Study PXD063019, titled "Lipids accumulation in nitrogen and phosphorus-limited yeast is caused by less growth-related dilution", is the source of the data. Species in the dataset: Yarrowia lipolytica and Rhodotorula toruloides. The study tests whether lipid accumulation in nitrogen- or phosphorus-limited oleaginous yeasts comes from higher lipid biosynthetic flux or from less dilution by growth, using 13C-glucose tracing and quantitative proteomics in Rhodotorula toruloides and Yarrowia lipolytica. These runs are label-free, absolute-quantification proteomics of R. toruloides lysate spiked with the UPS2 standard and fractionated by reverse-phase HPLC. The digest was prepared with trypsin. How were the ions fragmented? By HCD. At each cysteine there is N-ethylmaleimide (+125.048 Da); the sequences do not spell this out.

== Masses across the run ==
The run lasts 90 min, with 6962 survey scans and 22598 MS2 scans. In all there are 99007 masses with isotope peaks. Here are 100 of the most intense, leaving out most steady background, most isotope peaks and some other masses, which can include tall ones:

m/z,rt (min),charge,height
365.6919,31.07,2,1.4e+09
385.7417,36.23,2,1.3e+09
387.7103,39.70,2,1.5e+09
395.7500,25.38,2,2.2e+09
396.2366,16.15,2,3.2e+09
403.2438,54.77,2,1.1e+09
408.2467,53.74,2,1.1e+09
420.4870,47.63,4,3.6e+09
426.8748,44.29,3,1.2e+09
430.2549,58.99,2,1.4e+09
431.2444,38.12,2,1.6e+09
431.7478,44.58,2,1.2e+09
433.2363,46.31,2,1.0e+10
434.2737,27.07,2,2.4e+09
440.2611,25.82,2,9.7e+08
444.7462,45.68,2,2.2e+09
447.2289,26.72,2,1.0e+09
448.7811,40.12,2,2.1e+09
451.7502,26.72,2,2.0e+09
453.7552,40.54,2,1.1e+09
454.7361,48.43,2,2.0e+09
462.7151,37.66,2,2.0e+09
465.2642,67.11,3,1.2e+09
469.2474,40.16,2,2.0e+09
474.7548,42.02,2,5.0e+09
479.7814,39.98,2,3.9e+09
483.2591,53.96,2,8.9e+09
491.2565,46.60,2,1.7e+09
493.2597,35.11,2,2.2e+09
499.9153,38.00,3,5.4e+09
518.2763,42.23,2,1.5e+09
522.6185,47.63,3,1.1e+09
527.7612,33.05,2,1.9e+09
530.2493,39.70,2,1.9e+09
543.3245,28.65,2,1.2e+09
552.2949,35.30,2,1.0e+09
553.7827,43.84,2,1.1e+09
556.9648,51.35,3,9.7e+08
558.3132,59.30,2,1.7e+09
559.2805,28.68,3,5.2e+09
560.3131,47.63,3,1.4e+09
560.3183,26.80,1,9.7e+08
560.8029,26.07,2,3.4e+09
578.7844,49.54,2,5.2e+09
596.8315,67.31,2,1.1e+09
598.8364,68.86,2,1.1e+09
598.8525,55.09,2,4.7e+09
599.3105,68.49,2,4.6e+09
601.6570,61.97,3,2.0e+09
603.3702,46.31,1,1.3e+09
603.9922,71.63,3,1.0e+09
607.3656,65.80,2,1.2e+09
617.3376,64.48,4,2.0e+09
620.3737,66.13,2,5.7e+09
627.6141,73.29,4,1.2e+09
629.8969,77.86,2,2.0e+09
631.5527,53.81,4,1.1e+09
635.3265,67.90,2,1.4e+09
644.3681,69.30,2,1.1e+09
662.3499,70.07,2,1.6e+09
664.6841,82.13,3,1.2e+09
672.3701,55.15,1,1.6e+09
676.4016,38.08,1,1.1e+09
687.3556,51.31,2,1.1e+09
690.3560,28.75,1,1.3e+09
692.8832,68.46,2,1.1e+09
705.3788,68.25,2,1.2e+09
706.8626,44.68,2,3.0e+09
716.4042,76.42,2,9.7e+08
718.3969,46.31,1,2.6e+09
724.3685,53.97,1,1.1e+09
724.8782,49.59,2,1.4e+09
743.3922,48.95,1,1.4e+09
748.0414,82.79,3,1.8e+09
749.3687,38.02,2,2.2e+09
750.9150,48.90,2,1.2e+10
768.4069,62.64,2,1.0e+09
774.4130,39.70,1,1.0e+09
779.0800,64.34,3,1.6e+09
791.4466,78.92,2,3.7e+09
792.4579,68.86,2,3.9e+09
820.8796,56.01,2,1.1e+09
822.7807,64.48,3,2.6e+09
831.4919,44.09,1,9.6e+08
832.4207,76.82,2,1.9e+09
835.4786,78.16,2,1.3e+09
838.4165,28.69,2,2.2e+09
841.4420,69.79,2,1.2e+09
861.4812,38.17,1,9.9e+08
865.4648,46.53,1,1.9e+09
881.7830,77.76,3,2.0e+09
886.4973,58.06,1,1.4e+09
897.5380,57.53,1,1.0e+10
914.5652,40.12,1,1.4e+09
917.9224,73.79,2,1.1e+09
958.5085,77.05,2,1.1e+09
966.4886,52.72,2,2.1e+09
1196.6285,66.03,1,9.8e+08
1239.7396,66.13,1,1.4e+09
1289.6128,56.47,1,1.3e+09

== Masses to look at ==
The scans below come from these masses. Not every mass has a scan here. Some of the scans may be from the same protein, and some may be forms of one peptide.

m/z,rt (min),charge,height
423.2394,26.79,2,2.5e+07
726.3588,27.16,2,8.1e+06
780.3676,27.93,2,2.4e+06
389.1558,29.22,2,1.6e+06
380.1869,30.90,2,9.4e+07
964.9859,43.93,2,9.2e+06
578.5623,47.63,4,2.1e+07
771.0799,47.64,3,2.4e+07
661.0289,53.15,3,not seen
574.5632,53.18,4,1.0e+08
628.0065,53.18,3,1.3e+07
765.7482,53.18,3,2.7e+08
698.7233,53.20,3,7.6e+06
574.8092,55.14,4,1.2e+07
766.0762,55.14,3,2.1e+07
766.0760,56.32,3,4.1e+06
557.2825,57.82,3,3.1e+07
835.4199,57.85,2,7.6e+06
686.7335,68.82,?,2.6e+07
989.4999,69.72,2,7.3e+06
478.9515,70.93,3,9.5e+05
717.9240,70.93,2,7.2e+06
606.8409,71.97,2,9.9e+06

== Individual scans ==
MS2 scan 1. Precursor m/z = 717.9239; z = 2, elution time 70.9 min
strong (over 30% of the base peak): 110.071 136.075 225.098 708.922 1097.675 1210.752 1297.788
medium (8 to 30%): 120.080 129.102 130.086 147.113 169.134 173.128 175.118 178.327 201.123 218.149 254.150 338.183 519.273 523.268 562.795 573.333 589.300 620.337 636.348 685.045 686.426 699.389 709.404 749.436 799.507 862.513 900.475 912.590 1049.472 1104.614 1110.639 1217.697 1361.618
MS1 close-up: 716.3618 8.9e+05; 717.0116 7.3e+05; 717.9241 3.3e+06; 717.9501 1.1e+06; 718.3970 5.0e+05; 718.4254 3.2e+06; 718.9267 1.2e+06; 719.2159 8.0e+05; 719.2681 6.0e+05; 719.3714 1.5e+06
Identified fragments: y1 147.113; y2 218.149; y5 573.333; y6 686.426; y7 799.507; y8 912.590; y10 1097.675; y11 1210.752; y12 1297.788; b2 225.098; b3 338.183; b5 523.268; b6 636.348; b7 749.436; b8 862.513; b10 1104.614; b11 1217.697; y1-H2O 129.102; y1-NH3 130.086; y2-NH3 201.123; p-H2O++ 708.922; p-NH3++ 709.404; imm H 110.071
Possible peptides: {"HSIGQILLQNLAK": "99%"}

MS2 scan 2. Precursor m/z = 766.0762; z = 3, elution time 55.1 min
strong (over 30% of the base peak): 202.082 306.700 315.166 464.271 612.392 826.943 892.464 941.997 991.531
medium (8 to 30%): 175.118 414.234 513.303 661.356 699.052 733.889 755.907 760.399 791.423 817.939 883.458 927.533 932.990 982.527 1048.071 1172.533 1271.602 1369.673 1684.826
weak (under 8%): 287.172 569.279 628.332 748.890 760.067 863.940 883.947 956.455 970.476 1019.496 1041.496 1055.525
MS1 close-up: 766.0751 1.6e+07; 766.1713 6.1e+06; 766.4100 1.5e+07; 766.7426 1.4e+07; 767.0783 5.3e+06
Identified fragments: y1 175.118; y5 612.392; y5++ 306.700; y8 927.533; y8++ 464.271; y13++ 755.907; y14++ 791.423; y15++ 826.943; y16++ 892.464; y17++ 941.997; y18++ 991.531; y18+++ 661.356; y19++ 1048.071; y19+++ 699.052; b2 202.082; b3 315.166; b4 414.234; b5 513.303; b16 1684.826; y15-H2O++ 817.939; y16-H2O++ 883.458; y16-NH3++ 883.947; y17-H2O++ 932.990; y18-H2O++ 982.527; a3 287.172; p-H2O+++ 760.067; p-NH3+++ 760.399
Possible peptides: {"SNIVVMAATNRPN[Deamidated]SIDPALRR": "90%"}

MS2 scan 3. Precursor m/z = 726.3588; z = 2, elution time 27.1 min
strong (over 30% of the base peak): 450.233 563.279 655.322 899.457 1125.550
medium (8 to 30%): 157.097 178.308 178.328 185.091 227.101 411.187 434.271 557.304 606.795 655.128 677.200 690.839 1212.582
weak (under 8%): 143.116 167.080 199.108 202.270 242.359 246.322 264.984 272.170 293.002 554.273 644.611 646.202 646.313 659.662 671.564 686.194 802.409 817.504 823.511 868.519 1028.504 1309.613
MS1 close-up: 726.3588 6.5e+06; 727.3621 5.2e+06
Identified fragments: y2 272.170; y5 557.304; y8 802.409; y9 899.457; y9++ 450.233; y10 1028.504; y11 1125.550; y11++ 563.279; y12 1212.582; y12++ 606.795; y13++ 655.322; y14++ 690.839; y11-H2O++ 554.273; y13-H2O++ 646.313; int. PS-CO 157.097; int. PS-H2O 167.080; int. PS 185.091; int. TP 199.108; int. PE 227.101; int. PSPE 411.187
Possible peptides: {"AAPSPEPSSAPSTPR": "99%"}

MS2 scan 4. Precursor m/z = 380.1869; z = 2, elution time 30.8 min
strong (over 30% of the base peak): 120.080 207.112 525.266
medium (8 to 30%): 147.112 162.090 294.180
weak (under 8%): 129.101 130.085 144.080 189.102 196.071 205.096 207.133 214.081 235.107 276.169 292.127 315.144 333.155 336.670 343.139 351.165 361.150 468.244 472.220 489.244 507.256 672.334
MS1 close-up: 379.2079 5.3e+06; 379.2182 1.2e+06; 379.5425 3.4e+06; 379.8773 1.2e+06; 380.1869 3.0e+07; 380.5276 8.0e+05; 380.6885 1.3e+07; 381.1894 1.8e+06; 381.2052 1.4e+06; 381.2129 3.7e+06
Identified fragments: y1 147.112; y2 294.180; y4 468.244; y5 525.266; y6 672.334; y6++ 336.670; b2 235.107; b3 292.127; y1-H2O 129.101; y1-NH3 130.085; y2-H2O 276.169; y5-H2O 507.256; b4-H2O 361.150; a2 207.112; int. FG 205.096; imm F 120.080
Possible peptides: {"SFGSSFK": "80%", "anything else": "20%"}

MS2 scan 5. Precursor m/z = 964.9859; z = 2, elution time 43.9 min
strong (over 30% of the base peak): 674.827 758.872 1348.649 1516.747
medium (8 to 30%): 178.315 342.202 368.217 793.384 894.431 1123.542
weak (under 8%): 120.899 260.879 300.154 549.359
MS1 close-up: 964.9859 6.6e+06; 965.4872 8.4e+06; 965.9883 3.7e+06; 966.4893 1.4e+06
Identified fragments: y8 793.384; y9 894.431; y11 1123.542; y14 1348.649; y14++ 674.827; y16 1516.747; y16++ 758.872; b3 342.202; int. DLA 300.154
Possible peptides: {"LDLAPAPGATQTSSSAASQR": "90%"}

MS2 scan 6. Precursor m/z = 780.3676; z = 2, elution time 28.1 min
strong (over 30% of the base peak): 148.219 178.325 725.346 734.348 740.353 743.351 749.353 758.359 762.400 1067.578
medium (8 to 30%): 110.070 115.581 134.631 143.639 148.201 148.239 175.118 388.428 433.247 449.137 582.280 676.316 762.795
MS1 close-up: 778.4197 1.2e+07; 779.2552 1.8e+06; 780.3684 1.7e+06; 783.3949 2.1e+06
Identified fragments: no assignments
Possible peptides: no confident match

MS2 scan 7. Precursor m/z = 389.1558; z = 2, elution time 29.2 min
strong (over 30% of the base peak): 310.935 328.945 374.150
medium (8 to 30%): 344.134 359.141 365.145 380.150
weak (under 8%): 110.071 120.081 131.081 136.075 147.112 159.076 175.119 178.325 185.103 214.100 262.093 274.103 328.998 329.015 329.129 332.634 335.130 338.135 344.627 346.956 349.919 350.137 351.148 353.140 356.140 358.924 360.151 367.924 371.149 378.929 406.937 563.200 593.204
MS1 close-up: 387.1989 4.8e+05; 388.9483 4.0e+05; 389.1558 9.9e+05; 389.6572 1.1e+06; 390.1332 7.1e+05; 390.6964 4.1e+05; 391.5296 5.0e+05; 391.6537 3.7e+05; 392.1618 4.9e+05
Identified fragments: no assignments
Possible peptides: unidentified

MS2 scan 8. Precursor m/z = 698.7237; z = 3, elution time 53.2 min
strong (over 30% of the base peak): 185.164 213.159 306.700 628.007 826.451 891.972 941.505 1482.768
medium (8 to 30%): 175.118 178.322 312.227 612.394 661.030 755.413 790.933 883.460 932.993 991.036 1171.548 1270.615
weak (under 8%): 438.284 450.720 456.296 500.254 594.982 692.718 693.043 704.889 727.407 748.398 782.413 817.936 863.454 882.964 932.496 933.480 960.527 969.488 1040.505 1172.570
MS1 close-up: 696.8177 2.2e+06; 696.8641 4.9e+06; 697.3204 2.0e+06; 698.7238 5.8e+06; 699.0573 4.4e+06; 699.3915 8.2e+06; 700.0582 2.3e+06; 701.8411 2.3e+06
Relative to scan 2, the neutral mass is about 202.06 Da lighter. Recurring here: that scan's y1, y5 and y5++. Shifted by that mass: that scan's b16 to 1482.768 (b14 here).
Identified fragments: y1 175.118; y5 612.394; y5++ 306.700; y12++ 704.889; y13++ 755.413; y14++ 790.933; y15++ 826.451; y16++ 891.972; y16+++ 594.982; y17++ 941.505; y17+++ 628.007; y18++ 991.036; y18+++ 661.030; b2 213.159; b3 312.227; b14 1482.768; b18++ 960.527; y15-NH3++ 817.936; y16-H2O++ 882.964; y16-NH3++ 883.460; y17-H2O++ 932.496; y17-NH3++ 932.993; a2 185.164; p-H2O+++ 692.718; p-NH3+++ 693.043; int. PALR 438.284
Possible peptides: {"IVVMAATNRPNSIDPALRR": "99%"}

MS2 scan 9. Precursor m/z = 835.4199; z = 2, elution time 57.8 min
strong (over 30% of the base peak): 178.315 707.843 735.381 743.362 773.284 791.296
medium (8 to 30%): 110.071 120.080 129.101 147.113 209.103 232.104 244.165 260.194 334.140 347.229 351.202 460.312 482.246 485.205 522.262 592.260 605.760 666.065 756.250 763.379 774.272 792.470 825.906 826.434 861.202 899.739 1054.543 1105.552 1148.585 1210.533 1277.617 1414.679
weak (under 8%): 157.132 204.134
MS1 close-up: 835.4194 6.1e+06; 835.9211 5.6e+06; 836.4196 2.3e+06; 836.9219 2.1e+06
Identified fragments: y1 147.113; y2 260.194; y3 347.229; y4 460.312; y7 792.470; y9 1148.585; y10 1277.617; y11 1414.679; y11++ 707.843; y12++ 743.362; b5 522.262; b10 1210.533; b10++ 605.760; y1-H2O 129.101; a2 157.132; imm H 110.071; imm F 120.080
Possible peptides: {"AIAHECQANFISIK": "99%"}

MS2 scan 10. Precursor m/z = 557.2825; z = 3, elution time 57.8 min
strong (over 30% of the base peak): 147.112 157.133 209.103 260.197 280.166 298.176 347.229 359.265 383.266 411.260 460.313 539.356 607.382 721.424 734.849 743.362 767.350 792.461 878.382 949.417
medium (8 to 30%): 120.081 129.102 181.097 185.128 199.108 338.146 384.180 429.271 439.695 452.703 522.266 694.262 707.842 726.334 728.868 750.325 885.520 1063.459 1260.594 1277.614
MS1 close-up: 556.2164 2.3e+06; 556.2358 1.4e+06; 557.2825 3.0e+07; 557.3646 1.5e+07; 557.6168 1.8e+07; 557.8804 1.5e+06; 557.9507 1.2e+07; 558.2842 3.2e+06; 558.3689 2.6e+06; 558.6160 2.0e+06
The same neutral mass as scan 9, at another charge and at about the same time. Recurring here: that scan's y1, y2, y3, y4, y7, y10, y11++ and y12++.
Identified fragments: y1 147.112; y2 260.197; y3 347.229; y4 460.313; y5 607.382; y6 721.424; y7 792.461; y10 1277.614; y11++ 707.842; y12++ 743.362; b2 185.128; b5 522.266; b6 750.325; b7 878.382; b7++ 439.695; b8 949.417; b9 1063.459; y1-H2O 129.102; y10-NH3 1260.594; y12-NH3++ 734.849; a2 157.133; int. AH 209.103; int. AHE 338.146; imm F 120.081
Possible peptides: {"AIAHECQANFISIK": "99%"}

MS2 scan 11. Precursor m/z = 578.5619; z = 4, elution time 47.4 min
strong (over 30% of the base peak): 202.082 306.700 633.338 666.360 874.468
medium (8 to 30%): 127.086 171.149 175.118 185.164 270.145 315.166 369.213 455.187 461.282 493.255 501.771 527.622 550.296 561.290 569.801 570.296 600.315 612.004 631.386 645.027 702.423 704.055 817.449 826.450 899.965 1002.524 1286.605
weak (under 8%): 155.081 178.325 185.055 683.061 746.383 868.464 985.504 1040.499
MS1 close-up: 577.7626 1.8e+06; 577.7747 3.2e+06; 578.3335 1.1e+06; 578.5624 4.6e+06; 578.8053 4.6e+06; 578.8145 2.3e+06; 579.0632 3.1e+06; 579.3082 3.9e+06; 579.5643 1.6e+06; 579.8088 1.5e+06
Compared with scan 2, this peptide measures about 15.01 Da heavier. The peaks in common include that scan's b2, b3, y1 and y5++. Moved by the same mass, divided by the ion's charge: that scan's y16++ to 899.965, y18+++ to 666.360, y19+++ to 704.055.
Identified fragments: y1 175.118; y5++ 306.700; y14+++ 527.622; y15++ 826.450; y16++ 899.965; y16+++ 600.315; y17+++ 633.338; y18+++ 666.360; y19+++ 704.055; b2 202.082; b3 315.166; y15-H2O++ 817.449; b2-NH3 185.055
Possible peptides: {"SNIVVM[Oxidation]AATNRPNSIDPALRR": "90%"}

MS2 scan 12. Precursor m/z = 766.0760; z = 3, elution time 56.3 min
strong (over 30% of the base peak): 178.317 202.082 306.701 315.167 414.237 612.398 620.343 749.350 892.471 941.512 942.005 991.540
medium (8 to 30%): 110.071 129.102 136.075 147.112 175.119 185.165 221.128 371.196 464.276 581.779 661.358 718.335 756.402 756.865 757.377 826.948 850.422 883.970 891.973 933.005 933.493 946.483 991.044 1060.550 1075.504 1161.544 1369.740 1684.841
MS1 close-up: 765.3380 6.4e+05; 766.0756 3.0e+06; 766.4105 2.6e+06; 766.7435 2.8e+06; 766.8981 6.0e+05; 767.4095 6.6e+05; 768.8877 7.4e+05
Same precursor as scan 2. Recurring here: scan 2's y5, y5++, y8++, y15++, y16++, y17++, y18++ and y18+++.
Identified fragments: y1 175.119; y5 612.398; y5++ 306.701; y8++ 464.276; y15++ 826.948; y16++ 892.471; y17++ 942.005; y18++ 991.540; y18+++ 661.358; b2 202.082; b3 315.167; b4 414.237; b16 1684.841; y17-H2O++ 933.005; y17-NH3++ 933.493
Possible peptides: {"SNIVVMAATNRPN[Deamidated]SIDPALRR": "70%", "SNIVVMAATN[Deamidated]RPNSIDPALRR": "15%", "anything else": "15%"}
The peaks do not settle the modification site.

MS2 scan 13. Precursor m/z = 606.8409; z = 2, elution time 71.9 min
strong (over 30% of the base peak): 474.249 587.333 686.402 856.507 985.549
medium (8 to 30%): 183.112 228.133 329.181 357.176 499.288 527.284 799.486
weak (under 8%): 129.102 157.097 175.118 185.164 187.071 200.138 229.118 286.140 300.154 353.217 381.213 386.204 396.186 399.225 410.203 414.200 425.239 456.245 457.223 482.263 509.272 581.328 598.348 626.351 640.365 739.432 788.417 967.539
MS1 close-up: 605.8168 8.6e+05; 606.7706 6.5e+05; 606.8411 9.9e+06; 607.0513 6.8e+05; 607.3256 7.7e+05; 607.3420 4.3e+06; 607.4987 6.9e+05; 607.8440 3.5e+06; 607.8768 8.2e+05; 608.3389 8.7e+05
Identified fragments: y1 175.118; y4 474.249; y5 587.333; y6 686.402; y7 799.486; y8 856.507; y9 985.549; b3 228.133; b4 357.176; b5 414.200; b6 527.284; b7 626.351; b8 739.432; b10 967.539; y4-NH3 457.223; b5-H2O 396.186; b6-H2O 509.272; a3 200.138; a4 329.181; a5 386.204; a6 499.288; int. GV-CO 129.102; int. GV 157.097; int. EG 187.071; int. VE 229.118; int. GVE 286.140; int. EGL 300.154; int. VEGL 399.225
Possible peptides: {"AGVEGLVLPMAR": "99%"}

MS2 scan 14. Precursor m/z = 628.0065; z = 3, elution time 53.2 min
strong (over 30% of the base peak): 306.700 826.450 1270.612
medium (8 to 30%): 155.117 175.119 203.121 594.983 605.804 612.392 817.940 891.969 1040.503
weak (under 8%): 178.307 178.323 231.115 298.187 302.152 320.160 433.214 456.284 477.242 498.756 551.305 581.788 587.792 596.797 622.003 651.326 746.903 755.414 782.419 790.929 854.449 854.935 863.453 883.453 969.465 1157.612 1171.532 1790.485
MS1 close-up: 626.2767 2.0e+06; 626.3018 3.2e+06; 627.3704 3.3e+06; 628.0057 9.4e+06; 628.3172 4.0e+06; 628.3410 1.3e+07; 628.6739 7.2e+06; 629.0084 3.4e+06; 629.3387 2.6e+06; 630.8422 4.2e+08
Relative to scan 8, the neutral mass is about 212.15 Da lighter. The two peak together, so the shorter may have broken off the longer in the ion source. Recurring here: that scan's y1, y5, y5++, y13++, y14++, y15++, y16++ and y16+++. Moved by the same mass, divided by the ion's charge: scan 8's b14 to 1270.612 (b12 here), b18++ to 854.449 (b16++ here).
Identified fragments: y1 175.119; y5 612.392; y5++ 306.700; y13++ 755.414; y14++ 790.929; y15++ 826.450; y15+++ 551.305; y16++ 891.969; y16+++ 594.983; b2 231.115; b3 302.152; b12 1270.612; b16++ 854.449; y5-NH3++ 298.187; y13-NH3++ 746.903; y14-NH3++ 782.419; y15-NH3++ 817.940; y16-NH3++ 883.453; a2 203.121; p-H2O+++ 622.003
Possible peptides: {"VMAATNRPNSIDPALRR": "90%"}

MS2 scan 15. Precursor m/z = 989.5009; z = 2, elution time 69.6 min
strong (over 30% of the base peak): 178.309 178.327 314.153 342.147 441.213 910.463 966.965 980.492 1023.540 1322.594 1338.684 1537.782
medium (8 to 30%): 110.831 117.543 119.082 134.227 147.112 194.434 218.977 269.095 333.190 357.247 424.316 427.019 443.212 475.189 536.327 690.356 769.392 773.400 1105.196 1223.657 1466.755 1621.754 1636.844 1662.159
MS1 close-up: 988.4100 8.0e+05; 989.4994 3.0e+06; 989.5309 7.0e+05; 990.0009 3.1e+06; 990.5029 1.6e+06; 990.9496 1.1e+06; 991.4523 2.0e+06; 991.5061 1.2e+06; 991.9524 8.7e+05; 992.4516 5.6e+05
Identified fragments: y1 147.112; y3 357.247; y7 773.400; y8 910.463; y9 1023.540; y11 1223.657; y12 1338.684; y14 1537.782; y14++ 769.392; y15 1636.844; b2 342.147; b3 441.213; b14 1621.754; a2 314.153; p-H2O++ 980.492
Possible peptides: {"CIVAQDTVIHTEGEPIK": "99%"}

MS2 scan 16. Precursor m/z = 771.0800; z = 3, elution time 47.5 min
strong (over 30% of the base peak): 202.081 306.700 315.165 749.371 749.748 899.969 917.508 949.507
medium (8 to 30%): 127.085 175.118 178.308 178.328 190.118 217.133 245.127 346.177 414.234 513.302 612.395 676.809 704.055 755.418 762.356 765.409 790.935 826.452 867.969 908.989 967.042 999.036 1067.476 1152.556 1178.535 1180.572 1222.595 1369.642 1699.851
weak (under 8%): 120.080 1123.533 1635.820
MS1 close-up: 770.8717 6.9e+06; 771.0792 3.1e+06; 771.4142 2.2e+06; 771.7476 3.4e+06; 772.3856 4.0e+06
Same neutral mass as scan 11, in a different charge state and at about the same time. Recurring here: scan 11's b2, b3, y1, y5++, y15++, y16++ and y19+++.
Identified fragments: y1 175.118; y5 612.395; y5++ 306.700; y13++ 755.418; y14++ 790.935; y15++ 826.452; y16++ 899.969; y17++ 949.507; y18++ 999.036; y19+++ 704.055; b2 202.081; b3 315.165; b4 414.234; b5 513.302; b16 1699.851; y16-CH4SO++ 867.969; y17-CH4SO++ 917.508; y18-CH4SO++ 967.042; p-CH4SO+++ 749.748; p-NH3+++ 765.409; int. VVM[Oxidation] 346.177
Possible peptides: {"SNIVVM[Oxidation]AATNRPNSIDPALRR": "90%"}

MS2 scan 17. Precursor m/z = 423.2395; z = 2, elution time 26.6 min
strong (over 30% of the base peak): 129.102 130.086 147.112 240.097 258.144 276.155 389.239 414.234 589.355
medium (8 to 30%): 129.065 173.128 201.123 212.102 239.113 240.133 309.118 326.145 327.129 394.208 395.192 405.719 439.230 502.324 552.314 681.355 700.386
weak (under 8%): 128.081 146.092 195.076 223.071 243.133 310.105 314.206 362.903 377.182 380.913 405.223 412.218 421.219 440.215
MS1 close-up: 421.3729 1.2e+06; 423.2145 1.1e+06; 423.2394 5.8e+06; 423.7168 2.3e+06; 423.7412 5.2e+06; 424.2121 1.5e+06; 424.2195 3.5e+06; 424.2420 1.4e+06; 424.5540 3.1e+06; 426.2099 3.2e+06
Identified fragments: y1 147.112; y2 276.155; y3 389.239; y4 502.324; y5 589.355; b2 129.065; y1-H2O 129.102; y1-NH3 130.086; y2-H2O 258.144; y6-NH3 700.386; b3-H2O 239.113; b3-NH3 240.097; b4-H2O 326.145; b4-NH3 327.129; b5-H2O 439.230; b5-NH3 440.215; b6-H2O 552.314; b7-H2O 681.355; p-H2O++ 414.234; int. SL-CO 173.128; int. SL 201.123; int. LE 243.133; int. SLL 314.206
Possible peptides: {"GAQSLLEK": "98%"}

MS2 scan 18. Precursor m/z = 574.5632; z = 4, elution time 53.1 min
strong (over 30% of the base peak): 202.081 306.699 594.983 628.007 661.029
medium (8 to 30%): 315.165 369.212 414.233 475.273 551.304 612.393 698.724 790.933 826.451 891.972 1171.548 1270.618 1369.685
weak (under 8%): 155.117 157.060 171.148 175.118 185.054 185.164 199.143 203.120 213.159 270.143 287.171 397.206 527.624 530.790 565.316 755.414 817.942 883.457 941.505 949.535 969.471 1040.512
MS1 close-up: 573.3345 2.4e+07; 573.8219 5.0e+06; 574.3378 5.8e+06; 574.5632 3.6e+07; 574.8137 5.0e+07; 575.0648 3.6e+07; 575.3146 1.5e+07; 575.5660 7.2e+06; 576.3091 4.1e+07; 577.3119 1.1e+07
Relative to scan 2, this peptide measures about 0.98 Da lighter. Shared peaks include scan 2's b2, b3, b4, y1, y5 and y5++. Moved by the same mass, divided by the ion's charge: scan 2's y13++ to 755.414, y14++ to 790.933, y15++ to 826.451, y16++ to 891.972, y17++ to 941.505.
Identified fragments: y1 175.118; y5 612.393; y5++ 306.699; y13++ 755.414; y14++ 790.933; y14+++ 527.624; y15++ 826.451; y15+++ 551.304; y16++ 891.972; y16+++ 594.983; y17++ 941.505; y17+++ 628.007; y18+++ 661.029; y19+++ 698.724; b2 202.081; b3 315.165; b4 414.233; y15-NH3++ 817.942; y16-NH3++ 883.457; b2-NH3 185.054; b4-NH3 397.206; a3 287.171; int. VV-CO 171.148; int. IV-CO 185.164; int. VV 199.143; int. IV 213.159
Possible peptides: {"SNIVVMAATNRPNSIDPALRR": "90%"}

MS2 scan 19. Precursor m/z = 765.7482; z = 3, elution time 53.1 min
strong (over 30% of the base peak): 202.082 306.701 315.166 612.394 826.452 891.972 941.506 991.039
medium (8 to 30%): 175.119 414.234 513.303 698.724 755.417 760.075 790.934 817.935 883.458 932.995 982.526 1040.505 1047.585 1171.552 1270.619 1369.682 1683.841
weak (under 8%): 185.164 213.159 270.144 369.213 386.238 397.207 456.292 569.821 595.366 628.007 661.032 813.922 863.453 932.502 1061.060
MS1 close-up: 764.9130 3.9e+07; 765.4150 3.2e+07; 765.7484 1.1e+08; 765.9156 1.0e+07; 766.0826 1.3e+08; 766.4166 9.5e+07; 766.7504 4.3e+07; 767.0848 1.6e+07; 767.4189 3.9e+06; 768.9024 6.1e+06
The same neutral mass as scan 18, at another charge and at about the same time. Recurring here: that scan's y5++, y13++, y14++, y15++, y16++, y17++, y18+++ and y19+++.
Identified fragments: y1 175.119; y5 612.394; y5++ 306.701; y10++ 569.821; y13++ 755.417; y14++ 790.934; y15++ 826.452; y16++ 891.972; y17++ 941.506; y18++ 991.039; y18+++ 661.032; y19++ 1047.585; y19+++ 698.724; b2 202.082; b3 315.166; b4 414.234; b5 513.303; b16 1683.841; b20++ 1061.060; y5-NH3 595.366; y15-NH3++ 817.935; y16-NH3++ 883.458; y17-H2O++ 932.502; y17-NH3++ 932.995; y18-NH3++ 982.526; b4-NH3 397.207; a4 386.238; p-NH3+++ 760.075; int. IV-CO 185.164; int. IV 213.159
Possible peptides: {"SNIVVMAATNRPNSIDPALRR": "99%"}

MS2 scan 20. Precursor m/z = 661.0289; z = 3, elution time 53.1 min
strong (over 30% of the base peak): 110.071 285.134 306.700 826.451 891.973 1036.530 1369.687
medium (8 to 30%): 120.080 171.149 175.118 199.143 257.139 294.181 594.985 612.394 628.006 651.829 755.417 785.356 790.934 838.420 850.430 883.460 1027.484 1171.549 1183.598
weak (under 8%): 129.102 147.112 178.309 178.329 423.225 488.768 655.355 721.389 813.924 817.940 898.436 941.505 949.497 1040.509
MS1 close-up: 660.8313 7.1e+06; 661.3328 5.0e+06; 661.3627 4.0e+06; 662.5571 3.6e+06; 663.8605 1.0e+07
Against scan 14, the neutral mass is about 99.07 Da heavier. Shared peaks include that scan's y1, y5, y5++, y13++, y14++, y15++, y16++ and y16+++. Moved by the same mass: scan 14's b12 to 1369.687 (b13 here).
Identified fragments: y1 175.118; y5 612.394; y5++ 306.700; y13++ 755.417; y14++ 790.934; y15++ 826.451; y16++ 891.973; y16+++ 594.985; y17++ 941.505; y17+++ 628.006; b2 199.143; b13 1369.687; y15-NH3++ 817.940; y16-NH3++ 883.460; b10-H2O 1036.530; a2 171.149; p-NH3+++ 655.355
Possible peptides: {"VVMAATNRPNSIDPALRR": "90%"}

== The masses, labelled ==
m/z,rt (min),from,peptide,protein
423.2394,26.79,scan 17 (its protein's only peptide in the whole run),GAQSLLEK,RING-type E3 ubiquitin transferase (A0A1D8NM30) (rests on one peptide)
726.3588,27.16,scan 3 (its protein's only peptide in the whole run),AAPSPEPSSAPSTPR,Uncharacterized protein (A0A2T0AGV3) (rests on one peptide)
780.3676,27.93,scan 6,not assigned,-
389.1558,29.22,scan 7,not assigned,-
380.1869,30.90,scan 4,SFGSSFK (uncertain),"RHTO0S01e14246g1_1 (A0A061AEV6), if the peptide is right"
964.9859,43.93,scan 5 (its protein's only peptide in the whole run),LDLAPAPGATQTSSSAASQR,BY PROTMAP: gi|472582757|gb|EMS20428.1| copper-fist transcription factor [Rhodosporidium toruloides NP11] gi|647402012|emb|CDR48319.1| RHTO0S17e01112g1_1 [Rhodosporidium toruloides] (A0A0K3CNZ5) (rests on one peptide)
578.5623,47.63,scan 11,SNIVVM[Oxidation]AATNRPNSIDPALRR,RHTO0S01e14246g1_1 (A0A061AEV6)
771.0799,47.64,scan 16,SNIVVM[Oxidation]AATNRPNSIDPALRR,RHTO0S01e14246g1_1 (A0A061AEV6)
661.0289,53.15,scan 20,VVMAATNRPNSIDPALRR,RHTO0S01e14246g1_1 (A0A061AEV6)
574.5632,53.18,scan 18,SNIVVMAATNRPNSIDPALRR,RHTO0S01e14246g1_1 (A0A061AEV6)
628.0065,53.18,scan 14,VMAATNRPNSIDPALRR,RHTO0S01e14246g1_1 (A0A061AEV6)
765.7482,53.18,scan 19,SNIVVMAATNRPNSIDPALRR,RHTO0S01e14246g1_1 (A0A061AEV6)
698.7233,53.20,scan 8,IVVMAATNRPNSIDPALRR,RHTO0S01e14246g1_1 (A0A061AEV6)
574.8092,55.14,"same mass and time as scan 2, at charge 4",SNIVVMAATNRPN[Deamidated]SIDPALRR,RHTO0S01e14246g1_1 (A0A061AEV6)
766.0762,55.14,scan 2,SNIVVMAATNRPN[Deamidated]SIDPALRR,RHTO0S01e14246g1_1 (A0A061AEV6)
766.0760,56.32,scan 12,SNIVVMAATNRPN[Deamidated]SIDPALRR (site uncertain),RHTO0S01e14246g1_1 (A0A061AEV6)
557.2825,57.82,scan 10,AIAHECQANFISIK,RHTO0S01e14246g1_1 (A0A061AEV6)
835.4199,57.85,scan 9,AIAHECQANFISIK,RHTO0S01e14246g1_1 (A0A061AEV6)
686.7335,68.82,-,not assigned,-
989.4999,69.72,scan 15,CIVAQDTVIHTEGEPIK,RHTO0S01e14246g1_1 (A0A061AEV6)
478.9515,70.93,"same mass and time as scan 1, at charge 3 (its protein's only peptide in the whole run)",HSIGQILLQNLAK,Peptidyl-tRNA hydrolase-domain containing protein (A0A2T0ABL1) (rests on one peptide)
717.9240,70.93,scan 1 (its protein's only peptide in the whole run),HSIGQILLQNLAK,Peptidyl-tRNA hydrolase-domain containing protein (A0A2T0ABL1) (rests on one peptide)
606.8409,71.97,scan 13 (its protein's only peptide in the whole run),AGVEGLVLPMAR,3-hydroxyacyl-CoA dehydrogenase / 3-hydroxy-2-methylbutyryl-CoA dehydrogenase (A0A511KBF6) (rests on one peptide)

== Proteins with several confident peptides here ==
- Scans 2, 8, 9, 10, 11, 12, 14, 15, 16, 18, 19 and 20: 6 peptides of RHTO0S01e14246g1_1 (RHTO0S_01e14246g, A0A061AEV6). These scans cover residues 176-192, 341-361 and 532-545 of its 823 residues. Scan 4 may belong here too.